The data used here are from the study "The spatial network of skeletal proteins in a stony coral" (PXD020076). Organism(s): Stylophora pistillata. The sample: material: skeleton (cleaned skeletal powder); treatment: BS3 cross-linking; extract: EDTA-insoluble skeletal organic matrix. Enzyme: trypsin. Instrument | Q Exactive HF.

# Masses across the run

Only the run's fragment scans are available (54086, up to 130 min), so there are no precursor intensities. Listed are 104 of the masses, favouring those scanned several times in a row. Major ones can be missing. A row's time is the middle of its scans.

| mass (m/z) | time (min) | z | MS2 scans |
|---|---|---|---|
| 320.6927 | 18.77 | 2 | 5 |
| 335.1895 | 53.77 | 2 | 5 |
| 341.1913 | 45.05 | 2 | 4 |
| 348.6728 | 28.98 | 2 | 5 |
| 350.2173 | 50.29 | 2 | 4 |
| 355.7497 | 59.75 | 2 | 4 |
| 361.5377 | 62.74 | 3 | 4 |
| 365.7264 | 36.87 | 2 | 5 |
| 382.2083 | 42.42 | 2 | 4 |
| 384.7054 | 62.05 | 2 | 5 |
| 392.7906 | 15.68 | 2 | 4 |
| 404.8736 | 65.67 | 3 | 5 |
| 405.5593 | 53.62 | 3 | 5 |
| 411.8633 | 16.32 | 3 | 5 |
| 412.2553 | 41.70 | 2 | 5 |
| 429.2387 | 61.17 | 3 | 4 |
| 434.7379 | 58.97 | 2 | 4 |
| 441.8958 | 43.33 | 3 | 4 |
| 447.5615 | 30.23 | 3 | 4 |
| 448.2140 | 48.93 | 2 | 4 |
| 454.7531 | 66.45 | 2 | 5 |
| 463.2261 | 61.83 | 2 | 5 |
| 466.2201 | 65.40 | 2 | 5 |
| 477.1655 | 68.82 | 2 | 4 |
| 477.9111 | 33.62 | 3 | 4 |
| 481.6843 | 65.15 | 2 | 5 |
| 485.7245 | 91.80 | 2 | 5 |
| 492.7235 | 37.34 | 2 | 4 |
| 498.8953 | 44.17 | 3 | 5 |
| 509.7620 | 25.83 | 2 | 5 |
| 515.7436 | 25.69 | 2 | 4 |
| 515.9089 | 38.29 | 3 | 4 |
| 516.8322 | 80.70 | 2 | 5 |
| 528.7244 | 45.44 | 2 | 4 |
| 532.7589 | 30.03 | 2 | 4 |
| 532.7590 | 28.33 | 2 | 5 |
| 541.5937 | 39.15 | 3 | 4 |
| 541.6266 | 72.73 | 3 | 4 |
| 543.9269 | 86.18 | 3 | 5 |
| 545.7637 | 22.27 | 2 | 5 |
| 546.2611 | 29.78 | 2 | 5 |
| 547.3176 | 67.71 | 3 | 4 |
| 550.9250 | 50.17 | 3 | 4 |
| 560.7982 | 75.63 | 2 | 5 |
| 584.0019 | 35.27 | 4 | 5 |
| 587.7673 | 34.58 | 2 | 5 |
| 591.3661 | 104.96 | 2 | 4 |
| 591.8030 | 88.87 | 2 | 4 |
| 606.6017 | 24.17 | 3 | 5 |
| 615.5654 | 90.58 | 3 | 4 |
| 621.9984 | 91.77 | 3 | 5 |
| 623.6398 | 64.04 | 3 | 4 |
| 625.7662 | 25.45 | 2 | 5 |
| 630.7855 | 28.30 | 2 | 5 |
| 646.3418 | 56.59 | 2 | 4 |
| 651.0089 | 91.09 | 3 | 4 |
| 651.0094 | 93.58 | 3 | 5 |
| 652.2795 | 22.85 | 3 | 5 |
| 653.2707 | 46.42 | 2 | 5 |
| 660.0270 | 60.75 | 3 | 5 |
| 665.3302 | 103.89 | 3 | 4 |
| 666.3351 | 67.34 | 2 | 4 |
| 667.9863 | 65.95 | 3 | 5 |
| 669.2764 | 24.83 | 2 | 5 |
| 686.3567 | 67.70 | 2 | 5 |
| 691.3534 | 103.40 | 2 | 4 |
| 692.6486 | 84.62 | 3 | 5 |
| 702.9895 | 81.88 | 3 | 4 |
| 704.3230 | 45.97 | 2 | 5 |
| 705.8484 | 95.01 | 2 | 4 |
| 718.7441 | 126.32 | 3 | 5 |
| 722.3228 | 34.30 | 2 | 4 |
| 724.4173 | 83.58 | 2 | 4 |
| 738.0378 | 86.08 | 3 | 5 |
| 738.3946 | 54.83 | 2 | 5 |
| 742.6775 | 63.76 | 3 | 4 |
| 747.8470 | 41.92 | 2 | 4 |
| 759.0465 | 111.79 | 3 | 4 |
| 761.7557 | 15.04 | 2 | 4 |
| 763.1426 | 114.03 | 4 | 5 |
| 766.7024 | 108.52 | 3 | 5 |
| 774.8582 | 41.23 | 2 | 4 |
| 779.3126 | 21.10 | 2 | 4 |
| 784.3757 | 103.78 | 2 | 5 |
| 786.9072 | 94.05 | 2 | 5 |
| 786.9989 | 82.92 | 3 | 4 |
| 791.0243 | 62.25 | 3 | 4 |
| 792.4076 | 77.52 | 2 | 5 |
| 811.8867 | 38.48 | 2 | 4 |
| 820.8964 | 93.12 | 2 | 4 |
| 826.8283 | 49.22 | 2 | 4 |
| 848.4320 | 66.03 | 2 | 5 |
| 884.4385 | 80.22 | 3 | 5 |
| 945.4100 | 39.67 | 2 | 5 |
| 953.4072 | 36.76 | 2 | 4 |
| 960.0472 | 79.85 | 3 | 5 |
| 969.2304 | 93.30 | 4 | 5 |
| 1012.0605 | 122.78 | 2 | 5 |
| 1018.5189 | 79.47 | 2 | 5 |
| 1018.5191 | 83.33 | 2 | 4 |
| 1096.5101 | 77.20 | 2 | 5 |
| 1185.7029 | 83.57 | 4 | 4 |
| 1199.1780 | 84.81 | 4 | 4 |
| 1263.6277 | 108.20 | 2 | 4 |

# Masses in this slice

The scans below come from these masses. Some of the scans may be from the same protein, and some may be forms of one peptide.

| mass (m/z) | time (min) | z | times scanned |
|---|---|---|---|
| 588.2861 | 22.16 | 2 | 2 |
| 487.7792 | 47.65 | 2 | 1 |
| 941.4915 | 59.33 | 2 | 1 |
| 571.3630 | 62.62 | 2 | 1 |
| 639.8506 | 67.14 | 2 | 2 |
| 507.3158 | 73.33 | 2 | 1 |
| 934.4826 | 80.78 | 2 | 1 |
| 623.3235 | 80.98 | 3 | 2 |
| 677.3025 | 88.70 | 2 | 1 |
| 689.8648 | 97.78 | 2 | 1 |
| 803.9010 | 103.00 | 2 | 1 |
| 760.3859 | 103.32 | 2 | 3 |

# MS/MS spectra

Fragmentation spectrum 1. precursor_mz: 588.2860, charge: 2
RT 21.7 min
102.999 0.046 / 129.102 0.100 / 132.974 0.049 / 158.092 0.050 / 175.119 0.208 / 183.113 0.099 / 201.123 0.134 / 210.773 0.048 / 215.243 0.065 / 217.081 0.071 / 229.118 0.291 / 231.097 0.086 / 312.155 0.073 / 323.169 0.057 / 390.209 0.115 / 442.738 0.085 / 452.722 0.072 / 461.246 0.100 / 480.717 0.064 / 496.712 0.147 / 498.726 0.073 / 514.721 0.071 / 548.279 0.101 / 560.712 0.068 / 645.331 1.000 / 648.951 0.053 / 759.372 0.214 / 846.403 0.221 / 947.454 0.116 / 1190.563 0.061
Call: LDTSNPSASQR - 99%
Source protein: Collagen alpha-6(VI) chain (COL6A6, A0A2B4SLF6)
Annotated peaks:
ion	m/z
y1-NH3	158.092
y1	175.119
a2	201.123
internal DT	217.081
b2	229.118
b3-H2O	312.155
y6^2+	323.169
y3	390.209
y4	461.246
y5	548.279
y6	645.331
y7	759.372
y8	846.403
y9	947.454

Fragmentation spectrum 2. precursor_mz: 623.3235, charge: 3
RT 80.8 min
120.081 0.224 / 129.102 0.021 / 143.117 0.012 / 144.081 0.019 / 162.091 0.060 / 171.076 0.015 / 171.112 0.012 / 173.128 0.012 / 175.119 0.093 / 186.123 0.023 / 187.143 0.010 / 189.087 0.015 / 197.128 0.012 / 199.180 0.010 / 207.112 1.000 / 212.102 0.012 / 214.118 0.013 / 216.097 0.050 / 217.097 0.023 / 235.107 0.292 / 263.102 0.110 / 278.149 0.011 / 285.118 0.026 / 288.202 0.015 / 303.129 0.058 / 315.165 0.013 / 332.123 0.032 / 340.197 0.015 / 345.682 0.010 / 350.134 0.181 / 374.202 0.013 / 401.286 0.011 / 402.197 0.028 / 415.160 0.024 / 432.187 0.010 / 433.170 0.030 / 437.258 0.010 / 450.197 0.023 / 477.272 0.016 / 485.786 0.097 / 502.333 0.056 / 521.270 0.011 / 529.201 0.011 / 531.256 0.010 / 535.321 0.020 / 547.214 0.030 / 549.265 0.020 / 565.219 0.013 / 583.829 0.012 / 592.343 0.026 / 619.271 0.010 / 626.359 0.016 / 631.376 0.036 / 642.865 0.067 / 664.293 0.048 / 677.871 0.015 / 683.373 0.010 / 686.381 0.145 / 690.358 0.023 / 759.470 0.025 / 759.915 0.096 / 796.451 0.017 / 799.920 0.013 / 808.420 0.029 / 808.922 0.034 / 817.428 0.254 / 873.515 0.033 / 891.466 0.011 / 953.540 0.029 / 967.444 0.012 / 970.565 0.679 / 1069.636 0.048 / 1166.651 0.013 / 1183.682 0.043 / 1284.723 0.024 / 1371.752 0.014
Call: SFDFSTNVPNKT(+27.99)TLIR - 85%
Source protein: Collagen alpha-6(VI) chain (COL6A6, A0A2B4SLF6)
Annotated peaks:
ion	m/z
immonium F	120.081
internal ST-H2O	171.076
y1	175.119
internal NV-CO	186.123
internal ST	189.087
internal VP	197.128
a2	207.112
internal PN	212.102
internal NV	214.118
internal TN	216.097
b2-H2O	217.097
b2	235.107
internal FD	263.102
internal STN-H2O	285.118
y2	288.202
internal STN	303.129
internal TNV	315.165
b3-H2O	332.123
internal PNK	340.197
b3	350.134
y3	401.286
internal STNV	402.197
y7^2+	437.258
internal FSTN	450.197
y8-NH3^2+	477.272
y8^2+	485.786
y4	502.333
y9^2+	535.321
y10-NH3^2+	583.829
y10^2+	592.343
y5	631.376
y11^2+	642.865
y12-NH3^2+	677.871
internal PNKT(+27.99)TL	683.373
y12^2+	686.381
y6	759.470
y13^2+	759.915
y14-H2O^2+	808.420
y14-NH3^2+	808.922
y14^2+	817.428
y7	873.515
y8-NH3	953.540
y8	970.565
y9	1069.636
y10-NH3	1166.651
y10	1183.682
y11	1284.723
y12	1371.752

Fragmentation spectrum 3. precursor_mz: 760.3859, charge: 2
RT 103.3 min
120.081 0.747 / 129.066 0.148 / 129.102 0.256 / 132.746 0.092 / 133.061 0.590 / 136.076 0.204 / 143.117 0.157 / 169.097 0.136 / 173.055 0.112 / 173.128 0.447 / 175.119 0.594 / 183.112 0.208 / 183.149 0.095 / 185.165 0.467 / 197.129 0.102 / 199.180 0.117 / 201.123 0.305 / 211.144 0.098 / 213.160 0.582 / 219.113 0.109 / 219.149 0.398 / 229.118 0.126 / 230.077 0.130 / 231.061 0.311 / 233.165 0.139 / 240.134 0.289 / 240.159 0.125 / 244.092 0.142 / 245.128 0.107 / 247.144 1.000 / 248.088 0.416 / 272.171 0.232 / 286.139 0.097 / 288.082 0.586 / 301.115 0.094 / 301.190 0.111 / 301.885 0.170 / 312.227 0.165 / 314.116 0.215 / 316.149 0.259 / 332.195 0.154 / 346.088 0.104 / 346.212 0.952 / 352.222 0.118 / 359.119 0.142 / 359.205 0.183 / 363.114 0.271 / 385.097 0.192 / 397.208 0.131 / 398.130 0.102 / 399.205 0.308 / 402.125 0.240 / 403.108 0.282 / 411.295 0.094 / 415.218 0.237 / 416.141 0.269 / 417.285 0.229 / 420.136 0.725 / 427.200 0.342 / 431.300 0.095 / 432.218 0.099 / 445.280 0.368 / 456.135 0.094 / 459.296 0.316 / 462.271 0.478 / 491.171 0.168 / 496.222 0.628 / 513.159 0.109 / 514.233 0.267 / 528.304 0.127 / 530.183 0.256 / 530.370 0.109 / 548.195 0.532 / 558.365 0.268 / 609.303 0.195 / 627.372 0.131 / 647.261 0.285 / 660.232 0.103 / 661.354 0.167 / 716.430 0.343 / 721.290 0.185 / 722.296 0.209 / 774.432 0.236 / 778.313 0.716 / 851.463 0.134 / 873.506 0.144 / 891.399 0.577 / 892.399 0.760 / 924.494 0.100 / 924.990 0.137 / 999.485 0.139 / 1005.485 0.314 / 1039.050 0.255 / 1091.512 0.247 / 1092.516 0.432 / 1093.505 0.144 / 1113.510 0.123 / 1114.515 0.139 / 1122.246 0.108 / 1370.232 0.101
Call: VFVVLSDIVGAGDDN - 99%
Source protein: Collagen alpha-6(VI) chain (COL6A6, A0A2B4SLF6)
Annotated peaks:
ion	m/z
immonium F	120.081
y1	133.061
a2	219.149
y2-H2O	230.077
y2-NH3	231.061
internal AGD	244.092
b2	247.144
y2	248.088
internal GDD	288.082
internal GAGD	301.115
internal VVL	312.227
internal LSD	316.149
y3-NH3	346.088
b3	346.212
internal AGDD	359.119
y3	363.114
y4-H2O	402.125
y4-NH3	403.108
internal VLSD	415.218
a4	417.285
y4	420.136
b4	445.280
internal FVVL	459.296
y5	491.171
y6-H2O	530.183
a5	530.370
y6	548.195
b5	558.365
y7	647.261
b8	873.506

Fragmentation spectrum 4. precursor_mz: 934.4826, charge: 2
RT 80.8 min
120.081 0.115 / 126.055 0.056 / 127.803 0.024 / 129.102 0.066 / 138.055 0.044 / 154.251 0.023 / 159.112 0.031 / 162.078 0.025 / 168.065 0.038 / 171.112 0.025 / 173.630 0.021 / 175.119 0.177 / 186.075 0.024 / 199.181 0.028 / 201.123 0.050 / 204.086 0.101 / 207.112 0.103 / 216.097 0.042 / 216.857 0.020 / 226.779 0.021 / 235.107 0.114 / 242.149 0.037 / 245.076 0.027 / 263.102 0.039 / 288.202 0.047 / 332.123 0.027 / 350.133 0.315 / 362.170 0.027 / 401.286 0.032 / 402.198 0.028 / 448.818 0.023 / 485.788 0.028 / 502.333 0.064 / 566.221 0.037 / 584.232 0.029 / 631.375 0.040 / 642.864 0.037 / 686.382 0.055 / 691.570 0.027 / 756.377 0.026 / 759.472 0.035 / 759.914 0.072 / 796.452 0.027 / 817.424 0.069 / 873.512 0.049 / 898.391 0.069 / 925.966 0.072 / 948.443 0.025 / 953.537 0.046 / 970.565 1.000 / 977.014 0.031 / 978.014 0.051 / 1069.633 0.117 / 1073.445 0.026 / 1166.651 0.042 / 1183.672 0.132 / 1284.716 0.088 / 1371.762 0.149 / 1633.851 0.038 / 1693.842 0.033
Same neutral mass as scan 2, at another charge and at about the same time. Shared peaks include that scan's y9, y10, y11, y11^2+, y12, y12^2+, y13^2+ and y14^2+.
Call: SFDFSTNVPNKT(+27.99)TLIR - 85%
Source protein: Collagen alpha-6(VI) chain (COL6A6, A0A2B4SLF6)
Annotated peaks:
ion	m/z
immonium F	120.081
y1	175.119
a2	207.112
internal TN	216.097
b2	235.107
internal FD	263.102
y2	288.202
b3-H2O	332.123
b3	350.133
y3	401.286
internal STNV	402.198
y8^2+	485.788
y4	502.333
b5-H2O	566.221
b5	584.232
y5	631.375
y11^2+	642.864
y12^2+	686.382
y6	759.472
y13^2+	759.914
y14^2+	817.424
y7	873.512
b8	898.391
p-NH3^2+	925.966
y8-NH3	953.537
y8	970.565
y9	1069.633
y10-NH3	1166.651
y10	1183.672
y11	1284.716
y12	1371.762
y14	1633.851
b15	1693.842

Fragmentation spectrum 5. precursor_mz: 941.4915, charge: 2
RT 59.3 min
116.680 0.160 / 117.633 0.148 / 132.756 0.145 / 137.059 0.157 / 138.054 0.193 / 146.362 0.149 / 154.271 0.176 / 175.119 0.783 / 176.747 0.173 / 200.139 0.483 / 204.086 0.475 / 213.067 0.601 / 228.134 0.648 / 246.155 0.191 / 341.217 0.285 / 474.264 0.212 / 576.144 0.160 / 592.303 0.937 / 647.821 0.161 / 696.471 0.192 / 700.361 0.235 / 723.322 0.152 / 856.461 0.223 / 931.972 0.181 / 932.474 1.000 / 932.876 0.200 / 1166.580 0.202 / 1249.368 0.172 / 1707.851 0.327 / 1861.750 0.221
Call: NIIEVEPTERPEEVAR with an M+1 precursor - 99%
Source protein: Collagen alpha-6(VI) chain (COL6A6, A0A2B4SLF6)
Annotated peaks:
ion	m/z
y1	175.119
a2	200.139
b2	228.134
y2	246.155
b3	341.217
y4	474.264
y10^2+	592.303
y11-H2O^2+	647.821
y6	700.361
y7	856.461
p-NH3^2+	932.474
y10-NH3	1166.580

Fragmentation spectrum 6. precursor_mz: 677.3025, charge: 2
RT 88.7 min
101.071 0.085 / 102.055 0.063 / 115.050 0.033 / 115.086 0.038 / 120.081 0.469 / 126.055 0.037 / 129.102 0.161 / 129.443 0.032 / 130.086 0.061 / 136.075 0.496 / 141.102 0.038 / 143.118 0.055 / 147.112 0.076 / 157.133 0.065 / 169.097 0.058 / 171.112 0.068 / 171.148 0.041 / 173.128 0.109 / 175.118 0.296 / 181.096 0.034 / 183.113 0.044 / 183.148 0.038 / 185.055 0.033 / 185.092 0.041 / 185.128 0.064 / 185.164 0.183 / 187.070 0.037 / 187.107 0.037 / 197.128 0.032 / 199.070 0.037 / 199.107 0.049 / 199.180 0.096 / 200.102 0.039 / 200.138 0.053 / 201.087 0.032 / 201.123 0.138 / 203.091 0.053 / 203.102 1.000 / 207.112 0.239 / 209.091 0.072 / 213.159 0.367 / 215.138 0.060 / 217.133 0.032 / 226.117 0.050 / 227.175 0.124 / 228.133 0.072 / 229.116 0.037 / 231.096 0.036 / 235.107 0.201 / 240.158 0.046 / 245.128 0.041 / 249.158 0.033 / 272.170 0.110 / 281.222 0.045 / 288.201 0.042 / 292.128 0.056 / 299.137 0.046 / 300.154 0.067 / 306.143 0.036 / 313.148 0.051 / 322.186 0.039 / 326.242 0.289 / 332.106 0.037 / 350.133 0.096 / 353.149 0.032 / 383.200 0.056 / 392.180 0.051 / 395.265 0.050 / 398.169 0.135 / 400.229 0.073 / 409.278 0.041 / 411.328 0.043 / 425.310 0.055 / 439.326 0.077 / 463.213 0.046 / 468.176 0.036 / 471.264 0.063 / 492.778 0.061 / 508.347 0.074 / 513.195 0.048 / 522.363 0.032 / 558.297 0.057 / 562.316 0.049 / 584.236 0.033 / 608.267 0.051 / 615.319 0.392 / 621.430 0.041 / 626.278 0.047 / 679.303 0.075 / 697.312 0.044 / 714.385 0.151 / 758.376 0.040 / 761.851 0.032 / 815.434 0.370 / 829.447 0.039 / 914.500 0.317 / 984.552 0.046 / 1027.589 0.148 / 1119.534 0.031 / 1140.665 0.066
Call: no peptide assigned

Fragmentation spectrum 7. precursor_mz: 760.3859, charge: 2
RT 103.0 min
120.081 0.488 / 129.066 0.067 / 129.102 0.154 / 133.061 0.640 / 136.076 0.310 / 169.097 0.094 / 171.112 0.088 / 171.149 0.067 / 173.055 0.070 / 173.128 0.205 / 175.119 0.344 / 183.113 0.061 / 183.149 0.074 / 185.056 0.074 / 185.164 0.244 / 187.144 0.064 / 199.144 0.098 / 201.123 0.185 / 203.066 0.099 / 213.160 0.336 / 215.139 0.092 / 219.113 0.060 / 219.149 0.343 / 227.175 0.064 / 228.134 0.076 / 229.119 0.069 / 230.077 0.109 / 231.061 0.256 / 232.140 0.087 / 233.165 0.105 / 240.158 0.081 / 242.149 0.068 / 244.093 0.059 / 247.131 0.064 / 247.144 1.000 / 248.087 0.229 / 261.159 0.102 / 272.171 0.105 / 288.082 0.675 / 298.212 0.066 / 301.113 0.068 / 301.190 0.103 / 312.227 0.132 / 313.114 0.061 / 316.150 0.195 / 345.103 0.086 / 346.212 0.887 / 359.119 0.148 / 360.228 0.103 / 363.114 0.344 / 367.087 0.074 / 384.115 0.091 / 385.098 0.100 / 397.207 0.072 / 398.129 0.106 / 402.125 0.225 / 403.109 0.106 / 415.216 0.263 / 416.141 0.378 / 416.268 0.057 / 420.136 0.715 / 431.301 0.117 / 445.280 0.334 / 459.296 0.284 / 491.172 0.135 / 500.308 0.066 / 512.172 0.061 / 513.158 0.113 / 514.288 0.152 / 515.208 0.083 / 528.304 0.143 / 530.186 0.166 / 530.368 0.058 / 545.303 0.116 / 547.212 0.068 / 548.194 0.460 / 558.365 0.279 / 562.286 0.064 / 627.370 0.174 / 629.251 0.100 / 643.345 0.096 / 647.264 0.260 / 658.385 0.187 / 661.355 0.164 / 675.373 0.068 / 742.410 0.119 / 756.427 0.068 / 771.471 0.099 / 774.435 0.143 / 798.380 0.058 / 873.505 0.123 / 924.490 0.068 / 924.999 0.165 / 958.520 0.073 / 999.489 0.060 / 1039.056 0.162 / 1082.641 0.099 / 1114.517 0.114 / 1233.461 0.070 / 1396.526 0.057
Same precursor as scan 3 and at about the same time. Shared peaks include scan 3's b8, y1, y2, y3, y4, y5, y6 and y7.
Call: VFVVLSDIVGAGDDN - 99%
Source protein: Collagen alpha-6(VI) chain (COL6A6, A0A2B4SLF6)
Annotated peaks:
ion	m/z
immonium F	120.081
internal GA	129.066
y1	133.061
internal VV-CO	171.149
internal GD	173.055
internal LS-CO	173.128
internal LS-H2O	183.113
internal SD-H2O	185.056
internal VL-CO	185.164
internal VV	199.144
internal LS	201.123
internal SD	203.066
internal VL	213.160
a2	219.149
internal VGA	228.134
internal DI	229.119
y2-H2O	230.077
y2-NH3	231.061
internal AGD	244.093
b2	247.144
y2	248.087
internal GDD	288.082
internal GAGD	301.113
internal VVL	312.227
internal LSD	316.150
y3-H2O	345.103
b3	346.212
internal AGDD	359.119
y3	363.114
y4-H2O	402.125
y4-NH3	403.109
internal VLSD	415.216
y4	420.136
b4	445.280
internal FVVL	459.296
y5	491.172
y6-H2O	530.186
a5	530.368
y6	548.194
b5	558.365
y7-H2O	629.251
y7	647.264
b7-H2O	742.410
b8	873.505

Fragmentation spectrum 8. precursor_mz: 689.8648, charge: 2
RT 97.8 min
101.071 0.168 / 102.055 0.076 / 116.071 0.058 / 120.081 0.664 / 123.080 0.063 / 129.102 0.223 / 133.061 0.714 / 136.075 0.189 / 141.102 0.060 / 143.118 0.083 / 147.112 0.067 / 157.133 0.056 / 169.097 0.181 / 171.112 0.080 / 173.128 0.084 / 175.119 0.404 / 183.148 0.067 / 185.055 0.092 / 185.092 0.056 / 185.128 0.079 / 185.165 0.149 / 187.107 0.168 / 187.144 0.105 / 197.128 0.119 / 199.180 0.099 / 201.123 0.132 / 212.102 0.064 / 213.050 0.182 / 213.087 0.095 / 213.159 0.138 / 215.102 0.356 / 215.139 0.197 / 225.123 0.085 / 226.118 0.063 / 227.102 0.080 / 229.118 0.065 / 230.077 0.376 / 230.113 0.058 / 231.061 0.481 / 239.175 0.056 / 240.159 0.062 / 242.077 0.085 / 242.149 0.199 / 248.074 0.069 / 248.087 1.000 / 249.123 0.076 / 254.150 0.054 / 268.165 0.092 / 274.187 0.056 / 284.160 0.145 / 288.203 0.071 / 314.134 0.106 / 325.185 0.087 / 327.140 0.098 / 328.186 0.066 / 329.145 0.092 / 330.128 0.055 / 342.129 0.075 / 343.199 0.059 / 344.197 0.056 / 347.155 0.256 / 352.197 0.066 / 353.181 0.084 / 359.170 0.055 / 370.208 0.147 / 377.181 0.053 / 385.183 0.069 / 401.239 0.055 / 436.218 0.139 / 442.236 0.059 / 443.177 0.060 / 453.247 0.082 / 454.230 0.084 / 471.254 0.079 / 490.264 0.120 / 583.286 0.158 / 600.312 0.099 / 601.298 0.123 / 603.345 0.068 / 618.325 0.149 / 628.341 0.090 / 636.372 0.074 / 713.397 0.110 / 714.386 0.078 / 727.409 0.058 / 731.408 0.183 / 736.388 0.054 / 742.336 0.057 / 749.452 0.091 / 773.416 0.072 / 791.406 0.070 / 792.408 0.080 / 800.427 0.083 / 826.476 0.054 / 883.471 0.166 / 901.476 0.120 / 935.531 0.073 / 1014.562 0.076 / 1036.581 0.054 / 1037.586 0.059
Call: no reliable match

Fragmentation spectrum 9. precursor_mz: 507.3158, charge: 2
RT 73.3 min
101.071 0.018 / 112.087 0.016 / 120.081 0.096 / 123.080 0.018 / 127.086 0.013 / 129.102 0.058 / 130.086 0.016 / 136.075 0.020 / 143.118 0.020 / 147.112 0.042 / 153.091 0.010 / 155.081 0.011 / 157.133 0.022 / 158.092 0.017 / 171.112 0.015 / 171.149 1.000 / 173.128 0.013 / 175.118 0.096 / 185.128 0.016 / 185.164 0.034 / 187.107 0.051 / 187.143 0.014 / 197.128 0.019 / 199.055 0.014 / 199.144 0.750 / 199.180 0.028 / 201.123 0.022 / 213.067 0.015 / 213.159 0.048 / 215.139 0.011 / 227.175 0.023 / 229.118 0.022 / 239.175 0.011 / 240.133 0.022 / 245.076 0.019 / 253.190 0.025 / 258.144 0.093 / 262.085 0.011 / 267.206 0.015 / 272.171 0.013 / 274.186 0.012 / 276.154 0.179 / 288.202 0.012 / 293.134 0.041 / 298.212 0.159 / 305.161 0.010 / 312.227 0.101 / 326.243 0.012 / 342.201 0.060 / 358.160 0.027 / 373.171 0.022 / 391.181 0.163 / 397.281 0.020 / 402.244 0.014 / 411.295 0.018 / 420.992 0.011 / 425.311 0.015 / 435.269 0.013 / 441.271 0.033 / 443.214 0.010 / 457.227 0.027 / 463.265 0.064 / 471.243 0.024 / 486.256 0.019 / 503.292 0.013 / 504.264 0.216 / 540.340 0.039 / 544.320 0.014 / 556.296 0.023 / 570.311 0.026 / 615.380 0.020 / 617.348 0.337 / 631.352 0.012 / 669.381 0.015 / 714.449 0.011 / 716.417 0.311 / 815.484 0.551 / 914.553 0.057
Call: VVVVILDEK - 99%
Source protein: Collagen alpha-6(VI) chain (COL6A6, A0A2B4SLF6)
Annotated peaks:
ion	m/z
y1-H2O	129.102
y1-NH3	130.086
y1	147.112
a2	171.149
internal VI-CO	185.164
b2	199.144
internal IL-CO	199.180
internal LD-CO	201.123
internal VI	213.159
internal IL	227.175
internal LD	229.118
internal DE	245.076
y2-H2O	258.144
y2	276.154
b3	298.212
internal VVI	312.227
internal VIL	326.243
internal ILD	342.201
internal LDE	358.160
y3-H2O	373.171
y3	391.181
b4	397.281
internal VVVI	411.295
internal VVIL	425.311
internal VILD	441.271
internal ILDE	471.243
y4-H2O	486.256
y4	504.264
y5	617.348
y6	716.417
y7	815.484
y8	914.553

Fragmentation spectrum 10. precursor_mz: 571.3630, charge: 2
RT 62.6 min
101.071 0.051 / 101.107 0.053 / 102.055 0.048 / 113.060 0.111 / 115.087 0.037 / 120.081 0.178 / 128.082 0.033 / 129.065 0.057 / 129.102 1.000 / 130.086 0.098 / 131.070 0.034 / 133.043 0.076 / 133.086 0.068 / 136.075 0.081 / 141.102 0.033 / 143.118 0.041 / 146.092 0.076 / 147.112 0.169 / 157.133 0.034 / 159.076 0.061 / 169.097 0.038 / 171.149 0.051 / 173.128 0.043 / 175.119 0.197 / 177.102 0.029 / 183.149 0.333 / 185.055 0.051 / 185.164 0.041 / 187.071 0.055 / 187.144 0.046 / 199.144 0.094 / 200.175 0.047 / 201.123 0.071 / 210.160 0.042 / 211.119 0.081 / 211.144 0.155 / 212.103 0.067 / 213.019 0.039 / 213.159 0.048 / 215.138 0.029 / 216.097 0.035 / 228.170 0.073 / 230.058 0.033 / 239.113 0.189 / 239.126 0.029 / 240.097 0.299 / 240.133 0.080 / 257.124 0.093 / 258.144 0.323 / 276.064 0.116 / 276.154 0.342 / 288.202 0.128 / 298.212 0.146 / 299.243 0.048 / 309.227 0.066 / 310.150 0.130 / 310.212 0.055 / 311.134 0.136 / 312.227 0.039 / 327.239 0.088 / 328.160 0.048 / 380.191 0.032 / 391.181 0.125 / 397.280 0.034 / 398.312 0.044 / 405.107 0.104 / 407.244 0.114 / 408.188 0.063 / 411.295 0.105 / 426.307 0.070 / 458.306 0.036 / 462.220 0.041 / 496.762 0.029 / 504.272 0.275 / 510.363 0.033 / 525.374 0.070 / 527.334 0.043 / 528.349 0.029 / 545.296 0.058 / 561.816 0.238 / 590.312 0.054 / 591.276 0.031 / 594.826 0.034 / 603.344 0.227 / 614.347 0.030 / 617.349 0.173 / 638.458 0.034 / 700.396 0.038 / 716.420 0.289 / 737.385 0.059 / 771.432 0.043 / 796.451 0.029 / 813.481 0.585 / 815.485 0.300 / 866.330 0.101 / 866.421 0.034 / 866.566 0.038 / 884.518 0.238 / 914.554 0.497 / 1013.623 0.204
Compared with scan 9, this peptide measures about 128.09 Da heavier. The peaks in common include that scan's y1, y2, y3, y5, y6, y7 and y8. Moved by the same mass: that scan's b2 to 327.239 (b3 here), b3 to 426.307 (b4 here), b4 to 525.374 (b5 here).
Call: KVVVVILDEK - 99%
Source protein: Collagen alpha-6(VI) chain (COL6A6, A0A2B4SLF6)
Annotated peaks:
ion	m/z
a1	101.107
immonium E	102.055
y1-H2O	129.102
y1-NH3	130.086
y1	147.112
a2	200.175
b2-H2O	210.160
b2-NH3	211.144
b2	228.170
y2-H2O	258.144
y2	276.154
internal VVV	298.212
a3	299.243
b3-H2O	309.227
b3-NH3	310.212
internal VVI	312.227
b3	327.239
y3	391.181
internal VVVV	397.280
a4	398.312
internal VVVI	411.295
b4	426.307
b5	525.374
y5	617.349
b6	638.458
y6	716.420
y7	815.485
b8	866.566
y8	914.554
y9	1013.623

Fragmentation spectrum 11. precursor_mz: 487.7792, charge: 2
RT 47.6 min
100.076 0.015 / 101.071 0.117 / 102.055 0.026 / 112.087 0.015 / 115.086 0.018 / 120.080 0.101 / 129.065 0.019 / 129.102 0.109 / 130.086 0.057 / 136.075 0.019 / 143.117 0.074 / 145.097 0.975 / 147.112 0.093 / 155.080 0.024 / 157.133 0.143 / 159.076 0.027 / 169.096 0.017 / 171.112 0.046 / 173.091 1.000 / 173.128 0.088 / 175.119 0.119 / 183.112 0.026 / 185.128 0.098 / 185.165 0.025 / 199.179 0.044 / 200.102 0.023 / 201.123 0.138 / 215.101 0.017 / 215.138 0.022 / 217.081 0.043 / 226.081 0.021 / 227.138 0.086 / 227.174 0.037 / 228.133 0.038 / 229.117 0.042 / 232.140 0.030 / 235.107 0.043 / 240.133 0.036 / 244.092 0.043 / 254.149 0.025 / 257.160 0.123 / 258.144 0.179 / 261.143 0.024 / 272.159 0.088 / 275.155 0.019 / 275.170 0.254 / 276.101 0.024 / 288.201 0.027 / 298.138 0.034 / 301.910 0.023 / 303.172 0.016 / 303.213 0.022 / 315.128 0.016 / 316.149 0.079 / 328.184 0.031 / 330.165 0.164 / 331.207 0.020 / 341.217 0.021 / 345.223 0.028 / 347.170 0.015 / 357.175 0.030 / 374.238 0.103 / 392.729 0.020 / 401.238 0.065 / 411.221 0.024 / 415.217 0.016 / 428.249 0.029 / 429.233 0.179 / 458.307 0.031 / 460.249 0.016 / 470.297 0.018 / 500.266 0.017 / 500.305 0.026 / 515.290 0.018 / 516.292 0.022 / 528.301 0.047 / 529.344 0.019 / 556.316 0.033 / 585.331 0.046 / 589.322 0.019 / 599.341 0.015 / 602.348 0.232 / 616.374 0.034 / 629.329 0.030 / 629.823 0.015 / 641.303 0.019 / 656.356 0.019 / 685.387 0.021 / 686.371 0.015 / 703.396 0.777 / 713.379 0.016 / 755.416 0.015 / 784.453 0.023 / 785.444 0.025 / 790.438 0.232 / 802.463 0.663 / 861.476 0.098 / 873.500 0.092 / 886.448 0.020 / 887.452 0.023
Call: TAVTDLVQK - 99%
Source protein: Collagen alpha-6(VI) chain (COL6A6, A0A2B4SLF6)
Annotated peaks:
ion	m/z
immonium Q	101.071
y1-H2O	129.102
y1-NH3	130.086
internal AV-CO	143.117
a2	145.097
y1	147.112
b2-H2O	155.080
internal AV	171.112
b2	173.091
internal VT-CO	173.128
internal VT-H2O	183.112
internal VT	201.123
internal TD	217.081
internal VQ	228.133
internal DL	229.117
b3-H2O	254.149
y2-H2O	257.160
y2-NH3	258.144
b3	272.159
y2	275.170
internal VTD-H2O	298.138
internal VTD	316.149
internal DLV	328.184
internal TDL	330.165
internal LVQ	341.217
y3	374.238
y7-H2O^2+	392.729
y8-H2O^2+	428.249
internal VTDL	429.233
y4-NH3	470.297
y5	602.348
y6-H2O	685.387
y6-NH3	686.371
y6	703.396
y7-H2O	784.453
y7-NH3	785.444
y7	802.463
y8	873.500

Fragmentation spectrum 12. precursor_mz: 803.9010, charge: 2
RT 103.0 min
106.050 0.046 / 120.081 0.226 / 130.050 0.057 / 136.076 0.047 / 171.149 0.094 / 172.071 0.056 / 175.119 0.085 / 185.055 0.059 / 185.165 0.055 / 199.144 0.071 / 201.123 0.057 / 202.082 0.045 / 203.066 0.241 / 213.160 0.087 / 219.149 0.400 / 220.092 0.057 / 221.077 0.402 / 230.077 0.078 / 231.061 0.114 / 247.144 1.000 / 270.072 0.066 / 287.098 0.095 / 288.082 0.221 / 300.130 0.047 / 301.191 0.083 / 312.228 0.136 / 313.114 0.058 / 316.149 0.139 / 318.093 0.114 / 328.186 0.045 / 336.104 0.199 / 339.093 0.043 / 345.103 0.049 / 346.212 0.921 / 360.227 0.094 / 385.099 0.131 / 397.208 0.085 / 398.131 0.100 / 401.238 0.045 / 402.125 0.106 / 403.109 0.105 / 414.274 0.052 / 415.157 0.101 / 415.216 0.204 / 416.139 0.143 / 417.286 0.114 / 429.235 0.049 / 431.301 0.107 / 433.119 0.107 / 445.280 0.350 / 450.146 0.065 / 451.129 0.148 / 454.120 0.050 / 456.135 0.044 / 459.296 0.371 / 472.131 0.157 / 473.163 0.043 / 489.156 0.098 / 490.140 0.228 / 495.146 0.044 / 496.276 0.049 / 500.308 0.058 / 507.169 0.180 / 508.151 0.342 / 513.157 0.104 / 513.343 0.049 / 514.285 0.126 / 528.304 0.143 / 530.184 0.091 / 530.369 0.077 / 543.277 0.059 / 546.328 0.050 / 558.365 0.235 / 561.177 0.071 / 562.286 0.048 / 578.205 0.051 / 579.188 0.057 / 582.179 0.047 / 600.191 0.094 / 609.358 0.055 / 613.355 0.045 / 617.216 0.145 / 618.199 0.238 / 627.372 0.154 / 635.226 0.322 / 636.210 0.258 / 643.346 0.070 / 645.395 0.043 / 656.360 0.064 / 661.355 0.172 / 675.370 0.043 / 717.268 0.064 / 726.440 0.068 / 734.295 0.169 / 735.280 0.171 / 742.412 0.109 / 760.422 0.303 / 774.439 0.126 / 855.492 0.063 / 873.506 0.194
Against scan 3, this peptide measures about 87.03 Da heavier. The peaks in common include that scan's b2, b3, b4, b5 and b8. Shifted by that mass: that scan's y1 to 220.092 (y2 here), y3 to 450.146 (y4 here), y4 to 507.169 (y5 here), y5 to 578.205 (y6 here), y6 to 635.226 (y7 here).
Call: VFVVLSDIVGAGDDNS - 99%
Source protein: Collagen alpha-6(VI) chain (COL6A6, A0A2B4SLF6)
Annotated peaks:
ion	m/z
y1	106.050
immonium F	120.081
internal VV-CO	171.149
internal VL-CO	185.165
internal VV	199.144
internal LS	201.123
y2-H2O	202.082
y2-NH3	203.066
internal VL	213.160
a2	219.149
y2	220.092
internal DN	230.077
internal DD	231.061
b2	247.144
internal GDD	288.082
internal VVL	312.228
internal LSD	316.149
y3-NH3	318.093
internal DIV	328.186
internal DDN	345.103
b3	346.212
internal GDDN	402.125
internal VLSD	415.216
a4	417.286
internal LSDI	429.235
y4-NH3	433.119
b4	445.280
y4	450.146
internal FVVL	459.296
y5-H2O	489.156
y5-NH3	490.140
y5	507.169
a5	530.369
b5	558.365
y6-NH3	561.177
y6	578.205
y7-H2O	617.216
y7-NH3	618.199
y7	635.226
b6	645.395
y8-NH3	717.268
y8	734.295
b7-H2O	742.412
b7	760.422
b8-H2O	855.492
b8	873.506

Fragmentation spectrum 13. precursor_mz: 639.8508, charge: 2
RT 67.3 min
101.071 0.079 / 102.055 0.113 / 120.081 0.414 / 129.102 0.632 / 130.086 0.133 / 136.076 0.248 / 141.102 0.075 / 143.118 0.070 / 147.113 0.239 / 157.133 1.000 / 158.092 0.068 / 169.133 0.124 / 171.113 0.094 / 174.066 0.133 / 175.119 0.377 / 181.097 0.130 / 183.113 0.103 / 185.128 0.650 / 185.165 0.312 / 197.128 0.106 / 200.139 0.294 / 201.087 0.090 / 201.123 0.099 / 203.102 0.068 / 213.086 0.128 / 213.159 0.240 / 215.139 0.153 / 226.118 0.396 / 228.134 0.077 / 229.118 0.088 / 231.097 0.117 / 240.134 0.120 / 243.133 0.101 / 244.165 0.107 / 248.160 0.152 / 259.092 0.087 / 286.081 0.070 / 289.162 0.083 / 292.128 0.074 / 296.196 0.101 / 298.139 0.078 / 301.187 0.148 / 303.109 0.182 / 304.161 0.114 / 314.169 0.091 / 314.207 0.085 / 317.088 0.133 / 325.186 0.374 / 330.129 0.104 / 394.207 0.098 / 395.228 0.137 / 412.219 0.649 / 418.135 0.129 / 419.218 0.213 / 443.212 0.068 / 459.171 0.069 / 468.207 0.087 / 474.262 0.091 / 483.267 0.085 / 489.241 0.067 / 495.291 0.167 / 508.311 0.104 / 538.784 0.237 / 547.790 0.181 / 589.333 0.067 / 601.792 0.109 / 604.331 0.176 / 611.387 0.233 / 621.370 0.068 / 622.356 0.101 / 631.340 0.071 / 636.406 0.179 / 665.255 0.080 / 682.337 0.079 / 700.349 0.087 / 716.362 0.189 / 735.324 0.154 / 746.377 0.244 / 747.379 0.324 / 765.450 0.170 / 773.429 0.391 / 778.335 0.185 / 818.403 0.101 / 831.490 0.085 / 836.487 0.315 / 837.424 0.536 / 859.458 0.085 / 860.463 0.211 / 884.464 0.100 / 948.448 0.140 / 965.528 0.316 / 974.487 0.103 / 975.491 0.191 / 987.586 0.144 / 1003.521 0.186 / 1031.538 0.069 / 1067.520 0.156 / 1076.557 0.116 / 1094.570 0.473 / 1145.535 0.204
Call: ALEEAEKLFTK - 99%
Source protein: Collagen alpha-6(VI) chain (COL6A6, A0A2B4SLF6)
Annotated peaks:
ion	m/z
immonium E	102.055
immonium F	120.081
y1-H2O	129.102
y1-NH3	130.086
y1	147.113
a2	157.133
b2	185.128
y2	248.160
b3	314.169
internal EEA	330.129
y3	395.228
b4	443.212
internal EEAE	459.171
y8-H2O^2+	474.262
y8^2+	483.267
y4	508.311
y9-H2O^2+	538.784
y9^2+	547.790
y10^2+	604.331
p-NH3^2+	631.340
y5	636.406
y6	765.450
y7	836.487
b8	884.464
y8	965.528
b9	1031.538
y9-H2O	1076.557
y9	1094.570

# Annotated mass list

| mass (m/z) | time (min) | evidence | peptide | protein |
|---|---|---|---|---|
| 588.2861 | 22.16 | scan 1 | LDTSNPSASQR | COL6A6 |
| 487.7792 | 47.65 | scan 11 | TAVTDLVQK | COL6A6 |
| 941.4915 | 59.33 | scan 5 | NIIEVEPTERPEEVAR with an M+1 precursor | COL6A6 |
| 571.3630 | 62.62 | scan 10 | KVVVVILDEK | COL6A6 |
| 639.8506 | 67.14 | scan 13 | ALEEAEKLFTK | COL6A6 |
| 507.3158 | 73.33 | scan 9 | VVVVILDEK | COL6A6 |
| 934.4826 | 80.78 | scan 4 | SFDFSTNVPNKT(+27.99)TLIR | COL6A6 |
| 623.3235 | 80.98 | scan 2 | SFDFSTNVPNKT(+27.99)TLIR | COL6A6 |
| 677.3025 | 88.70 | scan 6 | not assigned | - |
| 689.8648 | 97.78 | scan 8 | not assigned | - |
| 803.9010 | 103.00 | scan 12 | VFVVLSDIVGAGDDNS | COL6A6 |
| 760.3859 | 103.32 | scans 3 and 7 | VFVVLSDIVGAGDDN | COL6A6 |

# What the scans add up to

- Scans 1, 2, 3, 4, 5, 7, 9, 10, 11, 12 and 13: 9 peptides of Collagen alpha-6(VI) chain (COL6A6, A0A2B4SLF6). These scans cover residues 935-945, 954-969, 1090-1105, 1141-1150, 1160-1168, 1195-1210 and 1300-1310 of its 1805 residues.